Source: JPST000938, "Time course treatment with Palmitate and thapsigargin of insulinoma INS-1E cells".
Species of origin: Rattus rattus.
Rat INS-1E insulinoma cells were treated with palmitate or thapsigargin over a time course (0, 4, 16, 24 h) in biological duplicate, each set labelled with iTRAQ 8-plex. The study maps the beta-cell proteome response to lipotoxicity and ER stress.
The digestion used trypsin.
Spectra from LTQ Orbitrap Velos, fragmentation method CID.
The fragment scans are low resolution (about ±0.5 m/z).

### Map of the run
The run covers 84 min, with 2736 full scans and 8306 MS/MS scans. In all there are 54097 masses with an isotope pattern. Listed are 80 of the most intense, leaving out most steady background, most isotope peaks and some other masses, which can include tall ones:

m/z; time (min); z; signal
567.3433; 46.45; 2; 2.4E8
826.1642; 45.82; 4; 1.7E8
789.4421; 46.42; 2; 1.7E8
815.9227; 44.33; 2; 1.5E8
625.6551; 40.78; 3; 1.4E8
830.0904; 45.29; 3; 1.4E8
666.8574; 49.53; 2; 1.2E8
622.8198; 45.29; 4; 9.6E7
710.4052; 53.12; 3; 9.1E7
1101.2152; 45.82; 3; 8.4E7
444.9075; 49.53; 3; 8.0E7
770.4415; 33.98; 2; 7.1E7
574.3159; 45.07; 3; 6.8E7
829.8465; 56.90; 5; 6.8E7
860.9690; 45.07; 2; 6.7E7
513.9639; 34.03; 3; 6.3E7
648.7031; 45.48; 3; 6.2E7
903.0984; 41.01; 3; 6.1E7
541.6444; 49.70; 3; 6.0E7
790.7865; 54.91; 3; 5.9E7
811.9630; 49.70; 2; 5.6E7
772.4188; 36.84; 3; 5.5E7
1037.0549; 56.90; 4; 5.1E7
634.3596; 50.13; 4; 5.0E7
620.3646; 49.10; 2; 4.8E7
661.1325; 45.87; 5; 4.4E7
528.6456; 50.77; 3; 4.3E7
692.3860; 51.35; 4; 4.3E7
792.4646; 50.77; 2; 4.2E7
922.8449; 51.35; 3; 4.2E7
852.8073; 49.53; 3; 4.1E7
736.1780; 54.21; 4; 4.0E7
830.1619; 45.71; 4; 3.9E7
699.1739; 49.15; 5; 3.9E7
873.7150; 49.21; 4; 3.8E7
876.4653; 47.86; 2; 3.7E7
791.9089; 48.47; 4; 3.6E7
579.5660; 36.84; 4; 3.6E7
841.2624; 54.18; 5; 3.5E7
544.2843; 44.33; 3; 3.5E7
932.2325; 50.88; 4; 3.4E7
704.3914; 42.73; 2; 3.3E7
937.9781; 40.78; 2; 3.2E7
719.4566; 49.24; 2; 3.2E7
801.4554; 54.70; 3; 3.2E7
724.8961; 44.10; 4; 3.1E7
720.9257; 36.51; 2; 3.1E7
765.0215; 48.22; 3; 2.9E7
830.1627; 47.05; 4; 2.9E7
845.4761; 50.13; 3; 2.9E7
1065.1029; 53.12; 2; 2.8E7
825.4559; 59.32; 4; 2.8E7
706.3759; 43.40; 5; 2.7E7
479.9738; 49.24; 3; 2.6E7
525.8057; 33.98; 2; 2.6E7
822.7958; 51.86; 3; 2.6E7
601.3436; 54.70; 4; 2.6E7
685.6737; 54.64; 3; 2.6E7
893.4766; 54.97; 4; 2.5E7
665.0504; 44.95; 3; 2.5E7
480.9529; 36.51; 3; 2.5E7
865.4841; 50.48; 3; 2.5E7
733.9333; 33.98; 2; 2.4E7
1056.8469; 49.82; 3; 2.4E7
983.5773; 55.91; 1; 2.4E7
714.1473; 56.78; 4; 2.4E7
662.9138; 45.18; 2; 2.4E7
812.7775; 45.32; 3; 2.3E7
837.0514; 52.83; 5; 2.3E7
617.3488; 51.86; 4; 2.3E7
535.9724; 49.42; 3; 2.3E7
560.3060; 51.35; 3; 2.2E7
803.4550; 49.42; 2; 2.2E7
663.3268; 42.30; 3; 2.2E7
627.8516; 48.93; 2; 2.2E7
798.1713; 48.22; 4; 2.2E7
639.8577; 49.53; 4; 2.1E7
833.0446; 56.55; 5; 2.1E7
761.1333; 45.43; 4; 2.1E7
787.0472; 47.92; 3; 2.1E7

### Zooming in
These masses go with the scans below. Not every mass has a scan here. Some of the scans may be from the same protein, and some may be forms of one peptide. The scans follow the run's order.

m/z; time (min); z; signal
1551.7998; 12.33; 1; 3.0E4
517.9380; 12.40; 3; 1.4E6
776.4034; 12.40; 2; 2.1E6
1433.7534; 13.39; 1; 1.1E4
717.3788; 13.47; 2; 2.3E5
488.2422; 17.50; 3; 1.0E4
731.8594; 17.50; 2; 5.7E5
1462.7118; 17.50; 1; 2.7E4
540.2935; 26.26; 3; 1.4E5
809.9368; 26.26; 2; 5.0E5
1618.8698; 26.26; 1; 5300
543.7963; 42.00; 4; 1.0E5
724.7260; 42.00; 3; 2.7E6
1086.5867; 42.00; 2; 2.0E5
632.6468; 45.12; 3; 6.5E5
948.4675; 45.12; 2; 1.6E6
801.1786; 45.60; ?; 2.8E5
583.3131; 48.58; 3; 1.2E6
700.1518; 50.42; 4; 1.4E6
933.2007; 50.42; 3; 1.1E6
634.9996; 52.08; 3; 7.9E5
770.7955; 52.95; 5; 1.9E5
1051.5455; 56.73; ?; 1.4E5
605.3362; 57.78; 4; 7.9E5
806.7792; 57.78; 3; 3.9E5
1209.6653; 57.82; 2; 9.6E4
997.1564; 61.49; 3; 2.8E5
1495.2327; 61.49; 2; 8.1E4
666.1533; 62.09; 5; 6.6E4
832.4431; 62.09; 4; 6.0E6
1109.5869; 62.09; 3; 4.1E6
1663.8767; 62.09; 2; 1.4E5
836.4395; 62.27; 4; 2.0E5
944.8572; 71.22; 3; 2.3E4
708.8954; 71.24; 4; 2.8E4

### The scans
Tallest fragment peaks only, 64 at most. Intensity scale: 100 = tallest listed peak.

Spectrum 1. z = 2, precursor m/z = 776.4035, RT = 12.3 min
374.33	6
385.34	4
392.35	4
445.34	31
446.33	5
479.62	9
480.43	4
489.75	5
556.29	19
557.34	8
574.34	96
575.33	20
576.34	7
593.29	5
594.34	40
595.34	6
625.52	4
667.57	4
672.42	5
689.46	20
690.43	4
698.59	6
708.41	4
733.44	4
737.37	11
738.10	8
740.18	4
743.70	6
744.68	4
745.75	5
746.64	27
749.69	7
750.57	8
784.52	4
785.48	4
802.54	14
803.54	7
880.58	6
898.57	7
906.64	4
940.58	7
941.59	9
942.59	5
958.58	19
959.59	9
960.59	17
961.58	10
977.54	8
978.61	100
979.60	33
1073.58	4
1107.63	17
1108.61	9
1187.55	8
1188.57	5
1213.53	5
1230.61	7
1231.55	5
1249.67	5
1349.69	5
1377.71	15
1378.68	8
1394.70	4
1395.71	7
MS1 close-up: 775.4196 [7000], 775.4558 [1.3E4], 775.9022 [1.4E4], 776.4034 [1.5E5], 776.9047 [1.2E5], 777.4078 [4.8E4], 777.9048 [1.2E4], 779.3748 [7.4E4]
Assignment: [iTRAQ8plex]-SSDRLDEAAQR
Estimated probability: 0.99
Also possible: -
Fragment matches:
| m/z | ion |
|---|---|
| 374.33 | y3 |
| 392.35 | b1 |
| 445.34 | y4 |
| 446.33 | y4 iso1 |
| 556.29 | y5-H2O |
| 574.34 | y5 |
| 575.33 | y5 iso1 |
| 594.34 | b3 |
| 595.34 | b3 iso1 |
| 672.42 | y6-NH3 |
| 689.46 | y6 |
| 690.43 | y6 iso1 |
| 733.44 | b4-NH3 |
| 750.57 | b4 |
| 784.52 | y7-H2O |
| 802.54 | y7 |
| 803.54 | y7 iso1 |
| 940.58 | y8-H2O |
| 941.59 | y8-NH3 |
| 942.59 | y8-NH3 iso1 |
| 958.58 | y8 |
| 959.59 | y8 iso1 |
| 960.59 | b6-H2O |
| 978.61 | b6 |
| 979.60 | b6 iso1 |
| 1073.58 | y9 |
| 1107.63 | b7 |
| 1108.61 | b7 iso1 |
| 1249.67 | b9 |
| 1377.71 | b10 |
| 1378.68 | b10 iso1 |

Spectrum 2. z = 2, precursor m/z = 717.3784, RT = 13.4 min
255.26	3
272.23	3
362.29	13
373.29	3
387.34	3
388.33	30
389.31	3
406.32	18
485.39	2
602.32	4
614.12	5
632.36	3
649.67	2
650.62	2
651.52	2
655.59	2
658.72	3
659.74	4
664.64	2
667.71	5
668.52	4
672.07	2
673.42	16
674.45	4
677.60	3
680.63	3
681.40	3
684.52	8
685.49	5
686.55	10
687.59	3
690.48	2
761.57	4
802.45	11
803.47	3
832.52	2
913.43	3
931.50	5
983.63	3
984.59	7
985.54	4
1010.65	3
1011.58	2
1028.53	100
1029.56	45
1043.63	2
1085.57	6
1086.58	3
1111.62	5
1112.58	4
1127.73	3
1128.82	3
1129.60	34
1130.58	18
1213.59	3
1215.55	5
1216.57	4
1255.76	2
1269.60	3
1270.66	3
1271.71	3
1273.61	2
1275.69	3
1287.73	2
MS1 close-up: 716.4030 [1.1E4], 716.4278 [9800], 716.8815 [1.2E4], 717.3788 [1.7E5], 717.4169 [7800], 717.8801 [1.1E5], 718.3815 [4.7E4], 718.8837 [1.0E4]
Assignment: [iTRAQ8plex]-TPEEATQTPR
Estimated probability: 0.99
Also possible: -
Fragment matches:
| m/z | ion |
|---|---|
| 255.26 | y2-NH3 |
| 272.23 | y2 |
| 373.29 | y3 |
| 406.32 | b1 |
| 485.39 | b2-H2O |
| 602.32 | y5 |
| 632.36 | b3 |
| 673.42 | y6 |
| 674.45 | y6 iso1 |
| 761.57 | b4 |
| 802.45 | y7 |
| 803.47 | y7 iso1 |
| 832.52 | b5 |
| 913.43 | y8-H2O |
| 931.50 | y8 |
| 1028.53 | y9 |
| 1029.56 | y9 iso1 |
| 1043.63 | b7-H2O |

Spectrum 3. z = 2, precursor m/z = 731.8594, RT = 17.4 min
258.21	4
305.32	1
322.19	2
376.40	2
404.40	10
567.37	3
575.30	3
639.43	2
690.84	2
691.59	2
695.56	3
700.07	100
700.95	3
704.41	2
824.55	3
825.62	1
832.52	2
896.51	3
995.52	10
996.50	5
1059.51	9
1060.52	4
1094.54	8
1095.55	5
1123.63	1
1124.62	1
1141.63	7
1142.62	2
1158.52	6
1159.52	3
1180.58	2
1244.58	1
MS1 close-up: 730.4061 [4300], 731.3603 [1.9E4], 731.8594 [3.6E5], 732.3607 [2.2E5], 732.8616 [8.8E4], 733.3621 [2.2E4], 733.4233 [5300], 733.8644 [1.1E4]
Assignment: [iTRAQ8plex]-VYQETSEM[Oxidation]R
Estimated probability: 0.99
Also possible: -
Fragment matches:
| m/z | ion |
|---|---|
| 322.19 | y2 |
| 376.40 | a1 |
| 404.40 | b1 |
| 567.37 | b2 |
| 639.43 | y5 |
| 695.56 | b3 |
| 824.55 | b4 |
| 825.62 | b4 iso1 |
| 896.51 | y7 |
| 995.52 | b6-NH3 |
| 996.50 | b6-NH3 iso1 |
| 1059.51 | y8 |
| 1060.52 | y8 iso1 |
| 1123.63 | b7-H2O |
| 1141.63 | b7 |
| 1142.62 | b7 iso1 |

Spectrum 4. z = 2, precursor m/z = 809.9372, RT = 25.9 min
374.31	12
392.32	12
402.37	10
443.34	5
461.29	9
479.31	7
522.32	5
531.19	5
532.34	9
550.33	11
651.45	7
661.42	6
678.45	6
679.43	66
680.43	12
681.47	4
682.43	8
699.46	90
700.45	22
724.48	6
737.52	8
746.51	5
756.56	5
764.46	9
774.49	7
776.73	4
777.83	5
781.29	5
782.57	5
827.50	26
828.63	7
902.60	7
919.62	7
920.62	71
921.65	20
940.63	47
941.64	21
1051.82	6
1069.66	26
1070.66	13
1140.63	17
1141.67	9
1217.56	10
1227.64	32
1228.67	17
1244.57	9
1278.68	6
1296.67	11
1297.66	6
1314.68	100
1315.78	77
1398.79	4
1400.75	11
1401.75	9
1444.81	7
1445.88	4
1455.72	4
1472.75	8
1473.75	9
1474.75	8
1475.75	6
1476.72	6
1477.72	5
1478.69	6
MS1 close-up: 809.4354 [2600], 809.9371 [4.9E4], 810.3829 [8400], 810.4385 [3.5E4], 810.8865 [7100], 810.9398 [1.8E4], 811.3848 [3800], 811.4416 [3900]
Assignment: [iTRAQ8plex]-SSAEIQPAEQVR
Estimated probability: 0.99
Also possible: -
Fragment matches:
| m/z | ion |
|---|---|
| 392.32 | b1 |
| 402.37 | y3 |
| 461.29 | b2-H2O |
| 479.31 | b2 |
| 522.32 | a3 |
| 532.34 | b3-H2O |
| 550.33 | b3 |
| 651.45 | a4 |
| 661.42 | b4-H2O |
| 679.43 | b4 |
| 680.43 | b4 iso1 |
| 682.43 | y6-NH3 |
| 699.46 | y6 |
| 700.45 | y6 iso1 |
| 764.46 | a5 |
| 774.49 | b5-H2O |
| 827.50 | y7 |
| 828.63 | y7 iso1 |
| 902.60 | b6-H2O |
| 920.62 | b6 |
| 921.65 | b6 iso1 |
| 940.63 | y8 |
| 941.64 | y8 iso1 |
| 1069.66 | y9 |
| 1140.63 | y10 |
| 1141.67 | y10 iso1 |
| 1217.56 | b9 |
| 1227.64 | y11 |
| 1228.67 | y11 iso1 |
| 1444.81 | b11 |
| 1445.88 | b11 iso1 |

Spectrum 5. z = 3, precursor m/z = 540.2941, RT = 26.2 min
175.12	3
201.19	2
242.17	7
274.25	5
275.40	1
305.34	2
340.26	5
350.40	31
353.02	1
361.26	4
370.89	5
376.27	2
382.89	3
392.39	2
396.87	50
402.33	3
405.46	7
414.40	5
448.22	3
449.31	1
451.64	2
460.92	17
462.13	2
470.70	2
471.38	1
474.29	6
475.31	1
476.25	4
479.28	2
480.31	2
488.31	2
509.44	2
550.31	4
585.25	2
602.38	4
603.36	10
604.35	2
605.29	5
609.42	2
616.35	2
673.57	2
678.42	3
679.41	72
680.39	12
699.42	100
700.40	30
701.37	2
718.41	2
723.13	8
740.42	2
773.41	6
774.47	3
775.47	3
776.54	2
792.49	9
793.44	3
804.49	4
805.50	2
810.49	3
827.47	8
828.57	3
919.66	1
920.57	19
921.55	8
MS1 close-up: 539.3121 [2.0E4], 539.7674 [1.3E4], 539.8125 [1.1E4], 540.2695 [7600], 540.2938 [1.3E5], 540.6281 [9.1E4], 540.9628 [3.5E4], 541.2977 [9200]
Same neutral mass as scan 4, at another charge and at about the same time. Shared peaks include that scan's b1, b2, b3, b4, b6, y3, y6 and y7.
Assignment: [iTRAQ8plex]-SSAEIQPAEQVR
Estimated probability: 0.99
Also possible: -
Fragment matches:
| m/z | ion |
|---|---|
| 175.12 | y1 |
| 274.25 | y2 |
| 350.40 | y6 2+ |
| 392.39 | b1 |
| 396.87 | b5 2+ |
| 402.33 | y3 |
| 414.40 | y7 2+ |
| 460.92 | b6 2+ |
| 479.28 | b2 |
| 509.44 | b7 2+ |
| 550.31 | b3 |
| 602.38 | y5 |
| 679.41 | b4 |
| 680.39 | b4 iso1 |
| 699.42 | y6 |
| 700.40 | y6 iso1 |
| 723.13 | b11 2+ |
| 792.49 | b5 |
| 793.44 | b5 iso1 |
| 810.49 | y7-NH3 |
| 827.47 | y7 |
| 828.57 | y7 iso1 |
| 920.57 | b6 |
| 921.55 | b6 iso1 |

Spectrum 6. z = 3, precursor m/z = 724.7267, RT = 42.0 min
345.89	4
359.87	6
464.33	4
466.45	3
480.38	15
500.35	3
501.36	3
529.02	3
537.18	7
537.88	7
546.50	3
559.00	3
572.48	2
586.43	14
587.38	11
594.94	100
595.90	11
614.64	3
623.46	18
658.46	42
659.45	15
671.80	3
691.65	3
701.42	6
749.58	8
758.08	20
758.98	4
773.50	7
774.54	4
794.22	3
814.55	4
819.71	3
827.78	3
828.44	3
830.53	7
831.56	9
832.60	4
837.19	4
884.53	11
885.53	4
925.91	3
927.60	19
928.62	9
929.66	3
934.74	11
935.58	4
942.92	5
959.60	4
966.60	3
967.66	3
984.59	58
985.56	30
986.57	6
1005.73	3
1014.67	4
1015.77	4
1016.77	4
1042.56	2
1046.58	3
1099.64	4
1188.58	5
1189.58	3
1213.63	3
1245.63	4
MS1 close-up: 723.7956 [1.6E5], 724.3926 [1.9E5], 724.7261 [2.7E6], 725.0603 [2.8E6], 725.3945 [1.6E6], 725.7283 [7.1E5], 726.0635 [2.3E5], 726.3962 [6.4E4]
Assignment: [iTRAQ8plex]-GRAELQNDGPGDASLVLR
Estimated probability: 0.99
Also possible: -
Fragment matches:
| m/z | ion |
|---|---|
| 464.33 | y9 2+ |
| 480.38 | b6 2+ |
| 501.36 | b2-NH3 |
| 587.38 | y5 |
| 594.94 | b8 2+ |
| 623.46 | b9 2+ |
| 658.46 | y6 |
| 659.45 | y6 iso1 |
| 701.42 | b4-NH3 |
| 758.08 | b12 2+ |
| 773.50 | y7 |
| 774.54 | y7 iso1 |
| 814.55 | b5-NH3 |
| 830.53 | y8 |
| 831.56 | b5 |
| 832.60 | b5 iso1 |
| 884.53 | b15-H2O 2+ |
| 927.60 | y9 |
| 928.62 | y9 iso1 |
| 959.60 | b6 |
| 966.60 | y10-H2O |
| 967.66 | y10-H2O iso1 |
| 984.59 | y10 |
| 985.56 | y10 iso1 |
| 1099.64 | y11 |
| 1188.58 | b8 |
| 1189.58 | b8 iso1 |
| 1213.63 | y12 |
| 1245.63 | b9 |

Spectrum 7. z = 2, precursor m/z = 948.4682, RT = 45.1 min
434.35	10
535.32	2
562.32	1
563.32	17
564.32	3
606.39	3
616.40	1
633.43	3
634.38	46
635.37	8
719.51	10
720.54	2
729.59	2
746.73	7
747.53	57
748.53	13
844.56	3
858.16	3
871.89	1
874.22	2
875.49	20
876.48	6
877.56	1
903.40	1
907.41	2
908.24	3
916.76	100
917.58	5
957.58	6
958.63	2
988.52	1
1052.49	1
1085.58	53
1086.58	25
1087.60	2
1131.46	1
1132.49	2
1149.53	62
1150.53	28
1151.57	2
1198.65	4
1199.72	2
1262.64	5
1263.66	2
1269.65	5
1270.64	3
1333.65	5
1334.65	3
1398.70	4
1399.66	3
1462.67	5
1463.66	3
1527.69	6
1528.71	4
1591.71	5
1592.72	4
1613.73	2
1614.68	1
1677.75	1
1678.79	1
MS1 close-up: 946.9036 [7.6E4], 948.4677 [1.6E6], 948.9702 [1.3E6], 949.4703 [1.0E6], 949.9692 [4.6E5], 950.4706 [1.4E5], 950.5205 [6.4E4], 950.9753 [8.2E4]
Assignment: [iTRAQ8plex]-EEAIPLPC[Carbamidomethyl]M[Oxidation]C[Carbamidomethyl]VTR
Estimated probability: 0.99
Also possible: -
Fragment matches:
| m/z | ion |
|---|---|
| 434.35 | b1 |
| 563.32 | b2 |
| 564.32 | b2 iso1 |
| 606.39 | a3 |
| 634.38 | b3 |
| 635.37 | b3 iso1 |
| 719.51 | a4 |
| 747.53 | b4 |
| 748.53 | b4 iso1 |
| 844.56 | b5 |
| 957.58 | b6 |
| 958.63 | b6 iso1 |
| 1149.53 | y9 |
| 1150.53 | y9 iso1 |
| 1262.64 | y10 |
| 1263.66 | y10 iso1 |
| 1333.65 | y11 |
| 1334.65 | y11 iso1 |
| 1462.67 | y12 |
| 1463.66 | y12 iso1 |

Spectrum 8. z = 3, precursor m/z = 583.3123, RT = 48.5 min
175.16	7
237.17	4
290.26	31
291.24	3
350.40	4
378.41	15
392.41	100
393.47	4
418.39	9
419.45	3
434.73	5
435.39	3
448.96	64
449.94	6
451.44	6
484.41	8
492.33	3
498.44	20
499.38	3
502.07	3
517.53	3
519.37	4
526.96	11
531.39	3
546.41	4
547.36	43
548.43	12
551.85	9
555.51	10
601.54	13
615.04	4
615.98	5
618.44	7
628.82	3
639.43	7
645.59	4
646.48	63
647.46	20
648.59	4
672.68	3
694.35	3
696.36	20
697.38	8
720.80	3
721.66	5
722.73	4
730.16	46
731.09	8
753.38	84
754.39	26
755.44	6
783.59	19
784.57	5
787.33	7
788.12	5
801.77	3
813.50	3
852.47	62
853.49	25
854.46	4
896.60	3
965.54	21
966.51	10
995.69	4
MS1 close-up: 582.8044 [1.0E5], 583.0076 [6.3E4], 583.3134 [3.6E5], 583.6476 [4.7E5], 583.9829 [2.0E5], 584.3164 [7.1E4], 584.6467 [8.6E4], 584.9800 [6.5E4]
Assignment: [iTRAQ8plex]-LEVHLVGGFSDDR
Estimated probability: 0.99
Also possible: -
Fragment matches:
| m/z | ion |
|---|---|
| 175.16 | y1 |
| 290.26 | y2 |
| 392.41 | b4 2+ |
| 418.39 | b1 |
| 419.45 | b1 iso1 |
| 448.96 | b5 2+ |
| 492.33 | y4 |
| 498.44 | b6 2+ |
| 519.37 | a2 |
| 526.96 | b7 2+ |
| 547.36 | b2 |
| 548.43 | b2 iso1 |
| 551.85 | y10 2+ |
| 555.51 | b8 2+ |
| 601.54 | y11 2+ |
| 618.44 | a3 |
| 639.43 | y5 |
| 646.48 | b3 |
| 647.46 | b3 iso1 |
| 696.36 | y6 |
| 697.38 | y6 iso1 |
| 730.16 | b11 2+ |
| 753.38 | y7 |
| 754.39 | y7 iso1 |
| 783.59 | b4 |
| 784.57 | b4 iso1 |
| 852.47 | y8 |
| 853.49 | y8 iso1 |
| 896.60 | b5 |
| 965.54 | y9 |
| 966.51 | y9 iso1 |
| 995.69 | b6 |

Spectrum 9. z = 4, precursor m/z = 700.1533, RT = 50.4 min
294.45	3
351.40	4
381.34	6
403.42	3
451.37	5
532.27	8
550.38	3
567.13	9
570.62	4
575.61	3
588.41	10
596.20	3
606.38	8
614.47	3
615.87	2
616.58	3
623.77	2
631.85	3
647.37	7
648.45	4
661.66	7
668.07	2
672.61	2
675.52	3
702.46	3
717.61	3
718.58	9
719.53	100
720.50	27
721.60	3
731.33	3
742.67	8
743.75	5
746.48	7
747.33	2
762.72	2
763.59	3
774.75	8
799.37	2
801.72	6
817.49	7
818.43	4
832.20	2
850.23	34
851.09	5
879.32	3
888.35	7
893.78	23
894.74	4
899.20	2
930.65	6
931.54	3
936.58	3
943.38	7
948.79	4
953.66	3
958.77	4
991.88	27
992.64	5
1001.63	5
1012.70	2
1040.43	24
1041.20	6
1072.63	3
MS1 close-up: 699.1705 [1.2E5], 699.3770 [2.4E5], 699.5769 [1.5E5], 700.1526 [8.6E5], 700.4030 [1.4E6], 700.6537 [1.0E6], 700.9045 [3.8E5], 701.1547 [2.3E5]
Assignment: [iTRAQ8plex]-EATLPPVSPPK[iTRAQ8plex]AALAVDEVER
Estimated probability: 0.99
Also possible: -
Fragment matches:
| m/z | ion |
|---|---|
| 532.27 | y4 |
| 567.13 | y13 3+ |
| 588.41 | b3-H2O |
| 606.38 | b3 |
| 647.37 | y5 |
| 648.45 | y5 iso1 |
| 719.53 | b4 |
| 720.50 | b4 iso1 |
| 746.48 | y6 |
| 747.33 | y6 iso1 |
| 801.72 | y12 2+ |
| 817.49 | y7 |
| 818.43 | y7 iso1 |
| 850.23 | y13 2+ |
| 893.78 | y14 2+ |
| 899.20 | b12 2+ |
| 930.65 | y8 |
| 931.54 | y8 iso1 |
| 991.88 | y16 2+ |
| 1001.63 | y9 |
| 1012.70 | b7 |
| 1040.43 | y17 2+ |
| 1072.63 | y10 |

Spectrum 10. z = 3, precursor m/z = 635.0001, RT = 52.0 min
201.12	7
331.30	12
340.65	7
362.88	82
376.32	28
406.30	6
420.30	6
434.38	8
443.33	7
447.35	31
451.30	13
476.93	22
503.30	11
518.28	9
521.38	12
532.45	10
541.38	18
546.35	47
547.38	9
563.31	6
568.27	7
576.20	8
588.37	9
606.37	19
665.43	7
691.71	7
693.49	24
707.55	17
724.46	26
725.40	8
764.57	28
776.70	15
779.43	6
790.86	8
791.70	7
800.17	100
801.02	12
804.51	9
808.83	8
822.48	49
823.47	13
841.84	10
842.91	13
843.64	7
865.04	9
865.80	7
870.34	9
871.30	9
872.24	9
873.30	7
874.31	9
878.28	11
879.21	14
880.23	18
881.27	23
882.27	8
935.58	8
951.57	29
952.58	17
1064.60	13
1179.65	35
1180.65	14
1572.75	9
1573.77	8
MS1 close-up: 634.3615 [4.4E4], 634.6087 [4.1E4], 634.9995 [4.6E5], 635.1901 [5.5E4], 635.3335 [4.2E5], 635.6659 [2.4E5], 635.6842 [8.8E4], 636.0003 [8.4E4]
Assignment: [iTRAQ8plex]-AAVFEEIDTYERR
Estimated probability: 0.99
Also possible: -
Fragment matches:
| m/z | ion |
|---|---|
| 331.30 | y2 |
| 362.88 | y5 2+ |
| 376.32 | b1 |
| 420.30 | y6 2+ |
| 443.33 | y3-NH3 |
| 447.35 | b2 |
| 476.93 | y7 2+ |
| 532.45 | y8-H2O 2+ |
| 541.38 | y8 2+ |
| 546.35 | b3 |
| 547.38 | b3 iso1 |
| 665.43 | a4 |
| 693.49 | b4 |
| 724.46 | y5 |
| 725.40 | y5 iso1 |
| 764.57 | y12 2+ |
| 804.51 | b5-H2O |
| 822.48 | b5 |
| 823.47 | b5 iso1 |
| 865.04 | b12 2+ |
| 951.57 | b6 |
| 1064.60 | b7 or y8-NH3 |
| 1179.65 | b8 |
| 1180.65 | b8 iso1 |
| 1572.75 | b11 |
| 1573.77 | b11 iso1 |

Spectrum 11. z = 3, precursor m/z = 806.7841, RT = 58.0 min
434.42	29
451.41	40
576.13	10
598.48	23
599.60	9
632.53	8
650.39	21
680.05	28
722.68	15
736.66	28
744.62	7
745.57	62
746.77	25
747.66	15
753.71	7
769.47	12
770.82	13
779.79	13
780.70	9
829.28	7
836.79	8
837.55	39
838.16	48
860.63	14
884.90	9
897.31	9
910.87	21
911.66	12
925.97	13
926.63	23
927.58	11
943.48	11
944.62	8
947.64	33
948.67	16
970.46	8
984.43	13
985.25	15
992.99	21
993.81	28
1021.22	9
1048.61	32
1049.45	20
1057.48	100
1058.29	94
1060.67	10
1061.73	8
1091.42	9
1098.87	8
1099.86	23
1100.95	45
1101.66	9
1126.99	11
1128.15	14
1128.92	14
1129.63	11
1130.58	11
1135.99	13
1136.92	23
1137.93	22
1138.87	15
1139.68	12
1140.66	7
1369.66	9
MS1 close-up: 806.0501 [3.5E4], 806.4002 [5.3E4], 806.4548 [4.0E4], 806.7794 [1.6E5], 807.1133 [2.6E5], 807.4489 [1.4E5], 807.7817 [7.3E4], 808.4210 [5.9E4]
Assignment: [iTRAQ8plex]-ESEFEK[iTRAQ8plex]LSDFFK[iTRAQ8plex]
Estimated probability: 0.99
Also possible: -
Fragment matches:
| m/z | ion |
|---|---|
| 434.42 | b1 or y1-NH3 |
| 451.41 | y1 |
| 598.48 | y2 |
| 599.60 | y2 iso1 |
| 650.39 | b3 |
| 680.05 | b6 2+ |
| 736.66 | b7 2+ |
| 745.57 | y3 |
| 746.77 | y3 iso1 |
| 769.47 | a4 |
| 837.55 | b9 2+ |
| 860.63 | y4 |
| 926.63 | b5 |
| 927.58 | b5 iso1 |
| 947.64 | y5 |
| 948.67 | y5 iso1 |
| 1060.67 | y6 |
| 1061.73 | y6 iso1 |

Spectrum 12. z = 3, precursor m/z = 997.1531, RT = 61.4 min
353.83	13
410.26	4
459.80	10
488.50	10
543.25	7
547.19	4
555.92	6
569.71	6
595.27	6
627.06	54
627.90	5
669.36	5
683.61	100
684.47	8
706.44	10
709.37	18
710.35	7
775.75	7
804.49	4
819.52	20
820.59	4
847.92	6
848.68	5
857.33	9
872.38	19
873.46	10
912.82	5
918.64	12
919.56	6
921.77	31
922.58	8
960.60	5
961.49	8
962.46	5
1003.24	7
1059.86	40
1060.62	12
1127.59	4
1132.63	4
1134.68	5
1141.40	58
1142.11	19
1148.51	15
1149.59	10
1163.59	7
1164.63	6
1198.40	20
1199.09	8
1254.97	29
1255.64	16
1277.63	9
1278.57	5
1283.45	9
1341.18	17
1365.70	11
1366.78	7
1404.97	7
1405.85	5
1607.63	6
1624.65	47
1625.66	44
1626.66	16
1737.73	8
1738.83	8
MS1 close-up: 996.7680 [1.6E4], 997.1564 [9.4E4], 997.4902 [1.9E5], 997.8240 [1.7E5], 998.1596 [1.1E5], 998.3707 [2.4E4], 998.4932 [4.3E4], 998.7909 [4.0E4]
Assignment: [iTRAQ8plex]-THYIVGYNLPSYEYLYNLGDQY
Estimated probability: 0.99
Also possible: -
Fragment matches:
| m/z | ion |
|---|---|
| 353.83 | b3 2+ |
| 410.26 | b4 2+ |
| 459.80 | b5 2+ |
| 488.50 | b6 2+ |
| 543.25 | b2 |
| 595.27 | y5 |
| 627.06 | b8 2+ |
| 683.61 | b9 2+ |
| 706.44 | b3 |
| 709.37 | y6 |
| 710.35 | y6 iso1 |
| 819.52 | b4 |
| 820.59 | b4 iso1 |
| 857.33 | b12 2+ |
| 872.38 | y7 |
| 873.46 | y7 iso1 |
| 918.64 | b5 |
| 919.56 | b5 iso1 |
| 921.77 | b13 2+ |
| 1003.24 | b14 2+ |
| 1059.86 | b15 2+ |
| 1141.40 | b16 2+ |
| 1148.51 | y9 |
| 1149.59 | y9 iso1 |
| 1198.40 | b17 2+ |
| 1254.97 | b18 2+ |
| 1277.63 | y10 |
| 1278.57 | y10 iso1 |
| 1283.45 | b19 2+ |
| 1365.70 | b9 |
| 1366.78 | b9 iso1 |
| 1404.97 | b21 2+ |
| 1607.63 | y13-NH3 |
| 1624.65 | y13 |
| 1625.66 | y13 iso1 |
| 1737.73 | y14 |
| 1738.83 | y14 iso1 |

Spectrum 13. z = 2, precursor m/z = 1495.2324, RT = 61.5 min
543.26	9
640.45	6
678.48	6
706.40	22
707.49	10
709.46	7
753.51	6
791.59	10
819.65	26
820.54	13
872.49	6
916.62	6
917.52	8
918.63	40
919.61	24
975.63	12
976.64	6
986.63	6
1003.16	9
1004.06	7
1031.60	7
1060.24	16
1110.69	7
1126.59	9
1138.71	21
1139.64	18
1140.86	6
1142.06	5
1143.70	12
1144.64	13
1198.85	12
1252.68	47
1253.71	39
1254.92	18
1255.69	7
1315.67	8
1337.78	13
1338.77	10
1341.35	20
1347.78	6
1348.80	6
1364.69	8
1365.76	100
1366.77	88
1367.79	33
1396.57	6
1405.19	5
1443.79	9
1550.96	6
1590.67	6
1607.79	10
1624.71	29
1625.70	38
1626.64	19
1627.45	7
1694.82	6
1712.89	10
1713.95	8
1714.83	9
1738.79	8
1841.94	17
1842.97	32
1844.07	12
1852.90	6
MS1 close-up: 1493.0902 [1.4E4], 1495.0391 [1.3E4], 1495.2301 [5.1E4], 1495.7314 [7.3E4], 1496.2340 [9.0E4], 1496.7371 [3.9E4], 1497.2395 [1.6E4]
Same neutral mass as scan 12, in a different charge state and at about the same time. The peaks in common include that scan's b3, b4, b5, b9, b14 2+, y6, y7 and y13.
Assignment: [iTRAQ8plex]-THYIVGYNLPSYEYLYNLGDQY
Estimated probability: 0.99
Also possible: -
Fragment matches:
| m/z | ion |
|---|---|
| 543.26 | b2 |
| 678.48 | a3 |
| 706.40 | b3 |
| 707.49 | b3 iso1 |
| 709.46 | y6 |
| 791.59 | a4 |
| 819.65 | b4 |
| 820.54 | b4 iso1 |
| 872.49 | y7 |
| 918.63 | b5 |
| 919.61 | b5 iso1 |
| 975.63 | b6 |
| 976.64 | b6 iso1 |
| 1003.16 | b14 2+ |
| 1110.69 | a7 |
| 1138.71 | b7 |
| 1139.64 | b7 iso1 |
| 1252.68 | b8 |
| 1253.71 | b8 iso1 |
| 1337.78 | a9 |
| 1347.78 | b9-H2O |
| 1348.80 | b9-NH3 |
| 1365.76 | b9 |
| 1366.77 | b9 iso1 |
| 1607.79 | y13-NH3 |
| 1624.71 | y13 |
| 1694.82 | b12-H2O |
| 1712.89 | b12 |
| 1713.95 | b12 iso1 |
| 1841.94 | b13 |

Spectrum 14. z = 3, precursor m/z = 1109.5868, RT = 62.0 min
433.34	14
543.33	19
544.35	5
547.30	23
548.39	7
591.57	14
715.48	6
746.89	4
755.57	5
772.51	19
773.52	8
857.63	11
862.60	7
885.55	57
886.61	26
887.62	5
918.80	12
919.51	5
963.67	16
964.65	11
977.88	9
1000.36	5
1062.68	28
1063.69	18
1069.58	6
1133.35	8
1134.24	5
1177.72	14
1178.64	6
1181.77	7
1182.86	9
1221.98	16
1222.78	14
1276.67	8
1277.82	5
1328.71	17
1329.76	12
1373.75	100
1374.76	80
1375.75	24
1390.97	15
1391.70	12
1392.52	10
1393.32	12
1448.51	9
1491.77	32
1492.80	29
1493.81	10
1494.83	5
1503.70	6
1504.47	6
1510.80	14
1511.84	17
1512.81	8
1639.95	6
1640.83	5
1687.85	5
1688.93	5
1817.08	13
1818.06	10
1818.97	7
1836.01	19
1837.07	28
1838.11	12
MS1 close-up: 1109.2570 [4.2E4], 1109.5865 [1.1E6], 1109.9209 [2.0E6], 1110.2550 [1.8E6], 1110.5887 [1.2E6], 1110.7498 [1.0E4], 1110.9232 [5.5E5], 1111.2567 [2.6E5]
Assignment: [iTRAQ8plex]-QNPQLPQAFYPVEHPVDVTFGDILAAR
Estimated probability: 0.99
Also possible: -
Fragment matches:
| m/z | ion |
|---|---|
| 433.34 | b1 |
| 543.33 | y5 |
| 544.35 | y5 iso1 |
| 547.30 | b2 |
| 548.39 | b2 iso1 |
| 591.57 | b8 2+ |
| 715.48 | y7 |
| 772.51 | b4 |
| 773.52 | b4 iso1 |
| 857.63 | a5 |
| 862.60 | y8 |
| 885.55 | b5 |
| 886.61 | b5 iso1 |
| 918.80 | y17 2+ |
| 963.67 | y9 |
| 964.65 | y9 iso1 |
| 977.88 | b14 2+ |
| 1000.36 | y18 2+ |
| 1062.68 | y10 |
| 1063.69 | y10 iso1 |
| 1133.35 | b17 2+ |
| 1177.72 | y11 |
| 1178.64 | y11 iso1 |
| 1181.77 | b8 |
| 1182.86 | b18 2+ |
| 1221.98 | y22 2+ |
| 1276.67 | y12 |
| 1277.82 | y12 iso1 |
| 1328.71 | b9 |
| 1329.76 | b9 iso1 |
| 1373.75 | y13 |
| 1374.76 | y13 iso1 |
| 1390.97 | y25 2+ |
| 1491.77 | b10 |
| 1492.80 | b10 iso1 |
| 1510.80 | y14 |
| 1639.95 | y15 |
| 1640.83 | y15 iso1 |
| 1687.85 | b12 |
| 1688.93 | b12 iso1 |
| 1817.08 | b13 |
| 1818.06 | b13 iso1 |
| 1836.01 | y17 |

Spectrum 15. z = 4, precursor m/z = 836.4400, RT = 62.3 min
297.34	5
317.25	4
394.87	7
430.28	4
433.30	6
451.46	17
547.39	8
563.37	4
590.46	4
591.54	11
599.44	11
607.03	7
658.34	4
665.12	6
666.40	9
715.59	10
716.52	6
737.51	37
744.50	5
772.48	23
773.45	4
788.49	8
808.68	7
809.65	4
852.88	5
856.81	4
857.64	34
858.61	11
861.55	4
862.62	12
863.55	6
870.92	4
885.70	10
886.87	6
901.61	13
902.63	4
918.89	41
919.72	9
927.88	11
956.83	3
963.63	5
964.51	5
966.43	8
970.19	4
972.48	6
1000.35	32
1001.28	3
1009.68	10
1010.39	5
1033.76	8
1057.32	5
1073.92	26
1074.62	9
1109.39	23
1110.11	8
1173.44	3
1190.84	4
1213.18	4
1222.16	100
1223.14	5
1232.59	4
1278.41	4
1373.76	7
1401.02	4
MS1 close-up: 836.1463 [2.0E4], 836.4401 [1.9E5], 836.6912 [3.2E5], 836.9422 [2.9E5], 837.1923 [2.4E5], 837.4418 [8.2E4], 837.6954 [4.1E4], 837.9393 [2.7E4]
Assignment: none found

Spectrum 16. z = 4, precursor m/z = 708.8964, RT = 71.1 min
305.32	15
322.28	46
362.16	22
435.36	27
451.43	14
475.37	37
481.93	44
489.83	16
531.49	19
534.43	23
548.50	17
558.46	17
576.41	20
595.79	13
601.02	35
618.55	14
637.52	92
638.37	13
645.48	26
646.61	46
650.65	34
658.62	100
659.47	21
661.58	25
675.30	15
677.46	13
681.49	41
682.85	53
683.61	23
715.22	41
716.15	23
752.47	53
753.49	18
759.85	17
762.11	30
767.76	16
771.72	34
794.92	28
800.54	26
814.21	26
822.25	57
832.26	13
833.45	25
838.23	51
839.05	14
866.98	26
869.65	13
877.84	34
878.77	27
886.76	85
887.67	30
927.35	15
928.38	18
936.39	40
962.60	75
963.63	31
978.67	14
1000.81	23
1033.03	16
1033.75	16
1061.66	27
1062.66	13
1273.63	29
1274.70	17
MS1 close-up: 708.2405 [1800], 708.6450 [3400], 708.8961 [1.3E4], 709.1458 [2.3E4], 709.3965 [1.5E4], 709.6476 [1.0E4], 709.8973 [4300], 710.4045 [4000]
Assignment: [iTRAQ8plex]-GLTEQEVETILDK[iTRAQ8plex]AM[Dioxidation]VLFR
Estimated probability: 0.90
Also possible: -
Fragment matches:
| m/z | ion |
|---|---|
| 305.32 | y2-NH3 |
| 322.28 | y2 |
| 362.16 | b1 |
| 435.36 | y3 |
| 475.37 | b2 |
| 534.43 | y4 |
| 548.50 | a3 or y11 3+ |
| 558.46 | b3-H2O |
| 576.41 | b3 |
| 601.02 | y7 2+ |
| 637.52 | b9-H2O 2+ |
| 646.61 | b9 2+ |
| 658.62 | y8 2+ |
| 677.46 | a4 |
| 715.22 | y9 2+ |
| 759.85 | b11 2+ |
| 771.72 | y10 2+ |
| 822.25 | y11 2+ |
| 833.45 | b5 |
| 886.76 | y12 2+ |
| 936.39 | y13 2+ |
| 962.60 | b6 |
| 963.63 | b6 iso1 |
| 1000.81 | y14 2+ |
| 1033.03 | b13 2+ |
| 1061.66 | b7 |
| 1062.66 | b7 iso1 |

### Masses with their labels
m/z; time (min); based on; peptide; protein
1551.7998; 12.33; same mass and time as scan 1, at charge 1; [iTRAQ8plex]-SSDRLDEAAQR; Xab2
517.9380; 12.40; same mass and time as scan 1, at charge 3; [iTRAQ8plex]-SSDRLDEAAQR; Xab2
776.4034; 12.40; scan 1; [iTRAQ8plex]-SSDRLDEAAQR; Xab2
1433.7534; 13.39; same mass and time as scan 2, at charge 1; [iTRAQ8plex]-TPEEATQTPR; Epb41l2
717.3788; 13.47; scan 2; [iTRAQ8plex]-TPEEATQTPR; Epb41l2
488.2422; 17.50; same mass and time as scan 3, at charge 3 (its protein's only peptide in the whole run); [iTRAQ8plex]-VYQETSEM[Oxidation]R; Mlf2 (rests on one peptide)
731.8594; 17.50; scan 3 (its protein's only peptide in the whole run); [iTRAQ8plex]-VYQETSEM[Oxidation]R; Mlf2 (rests on one peptide)
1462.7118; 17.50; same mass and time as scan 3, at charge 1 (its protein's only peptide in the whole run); [iTRAQ8plex]-VYQETSEM[Oxidation]R; Mlf2 (rests on one peptide)
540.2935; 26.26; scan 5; [iTRAQ8plex]-SSAEIQPAEQVR; Epb41l2
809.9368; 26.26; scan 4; [iTRAQ8plex]-SSAEIQPAEQVR; Epb41l2
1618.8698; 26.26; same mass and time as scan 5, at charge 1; [iTRAQ8plex]-SSAEIQPAEQVR; Epb41l2
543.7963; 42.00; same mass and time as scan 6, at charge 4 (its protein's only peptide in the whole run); [iTRAQ8plex]-GRAELQNDGPGDASLVLR; Hapln4 (rests on one peptide)
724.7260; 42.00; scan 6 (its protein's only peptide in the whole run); [iTRAQ8plex]-GRAELQNDGPGDASLVLR; Hapln4 (rests on one peptide)
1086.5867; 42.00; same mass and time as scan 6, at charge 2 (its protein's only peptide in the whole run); [iTRAQ8plex]-GRAELQNDGPGDASLVLR; Hapln4 (rests on one peptide)
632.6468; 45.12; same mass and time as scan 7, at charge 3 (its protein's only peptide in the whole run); [iTRAQ8plex]-EEAIPLPC[Carbamidomethyl]M[Oxidation]C[Carbamidomethyl]VTR; Fbxo30 (rests on one peptide)
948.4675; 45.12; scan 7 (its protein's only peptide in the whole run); [iTRAQ8plex]-EEAIPLPC[Carbamidomethyl]M[Oxidation]C[Carbamidomethyl]VTR; Fbxo30 (rests on one peptide)
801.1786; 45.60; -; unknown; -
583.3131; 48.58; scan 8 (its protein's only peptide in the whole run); [iTRAQ8plex]-LEVHLVGGFSDDR; Ntan1 (rests on one peptide)
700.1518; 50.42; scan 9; [iTRAQ8plex]-EATLPPVSPPK[iTRAQ8plex]AALAVDEVER; Eif4g1
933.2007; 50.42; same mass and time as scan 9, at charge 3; [iTRAQ8plex]-EATLPPVSPPK[iTRAQ8plex]AALAVDEVER; Eif4g1
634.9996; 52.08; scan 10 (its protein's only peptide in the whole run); [iTRAQ8plex]-AAVFEEIDTYERR; Edc3 (rests on one peptide)
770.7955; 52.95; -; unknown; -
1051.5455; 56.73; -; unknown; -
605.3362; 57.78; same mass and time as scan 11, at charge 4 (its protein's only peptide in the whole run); [iTRAQ8plex]-ESEFEK[iTRAQ8plex]LSDFFK[iTRAQ8plex]; Ssrp1 (rests on one peptide)
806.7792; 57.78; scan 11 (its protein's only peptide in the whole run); [iTRAQ8plex]-ESEFEK[iTRAQ8plex]LSDFFK[iTRAQ8plex]; Ssrp1 (rests on one peptide)
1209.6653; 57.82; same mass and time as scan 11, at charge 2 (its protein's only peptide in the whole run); [iTRAQ8plex]-ESEFEK[iTRAQ8plex]LSDFFK[iTRAQ8plex]; Ssrp1 (rests on one peptide)
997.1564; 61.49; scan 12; [iTRAQ8plex]-THYIVGYNLPSYEYLYNLGDQY; Rpn1
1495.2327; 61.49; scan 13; [iTRAQ8plex]-THYIVGYNLPSYEYLYNLGDQY; Rpn1
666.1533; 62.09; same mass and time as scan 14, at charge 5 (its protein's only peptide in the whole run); [iTRAQ8plex]-QNPQLPQAFYPVEHPVDVTFGDILAAR; Pam (rests on one peptide)
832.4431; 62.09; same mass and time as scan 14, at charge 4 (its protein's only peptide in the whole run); [iTRAQ8plex]-QNPQLPQAFYPVEHPVDVTFGDILAAR; Pam (rests on one peptide)
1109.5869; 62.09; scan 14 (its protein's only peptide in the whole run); [iTRAQ8plex]-QNPQLPQAFYPVEHPVDVTFGDILAAR; Pam (rests on one peptide)
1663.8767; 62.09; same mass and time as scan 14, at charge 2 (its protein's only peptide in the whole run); [iTRAQ8plex]-QNPQLPQAFYPVEHPVDVTFGDILAAR; Pam (rests on one peptide)
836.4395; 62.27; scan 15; unknown; -
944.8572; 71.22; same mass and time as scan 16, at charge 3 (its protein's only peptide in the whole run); [iTRAQ8plex]-GLTEQEVETILDK[iTRAQ8plex]AM[Dioxidation]VLFR; Cul3 (rests on one peptide)
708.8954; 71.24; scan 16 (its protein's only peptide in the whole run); [iTRAQ8plex]-GLTEQEVETILDK[iTRAQ8plex]AM[Dioxidation]VLFR; Cul3 (rests on one peptide)

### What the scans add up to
- Scans 2, 4 and 5: 2 peptides of Erythrocyte membrane protein band 4.1-like 2 (Epb41l2, A0ABK0LQ45, Rattus norvegicus). These scans cover residues 153-164 and 676-685 of its 1024 residues.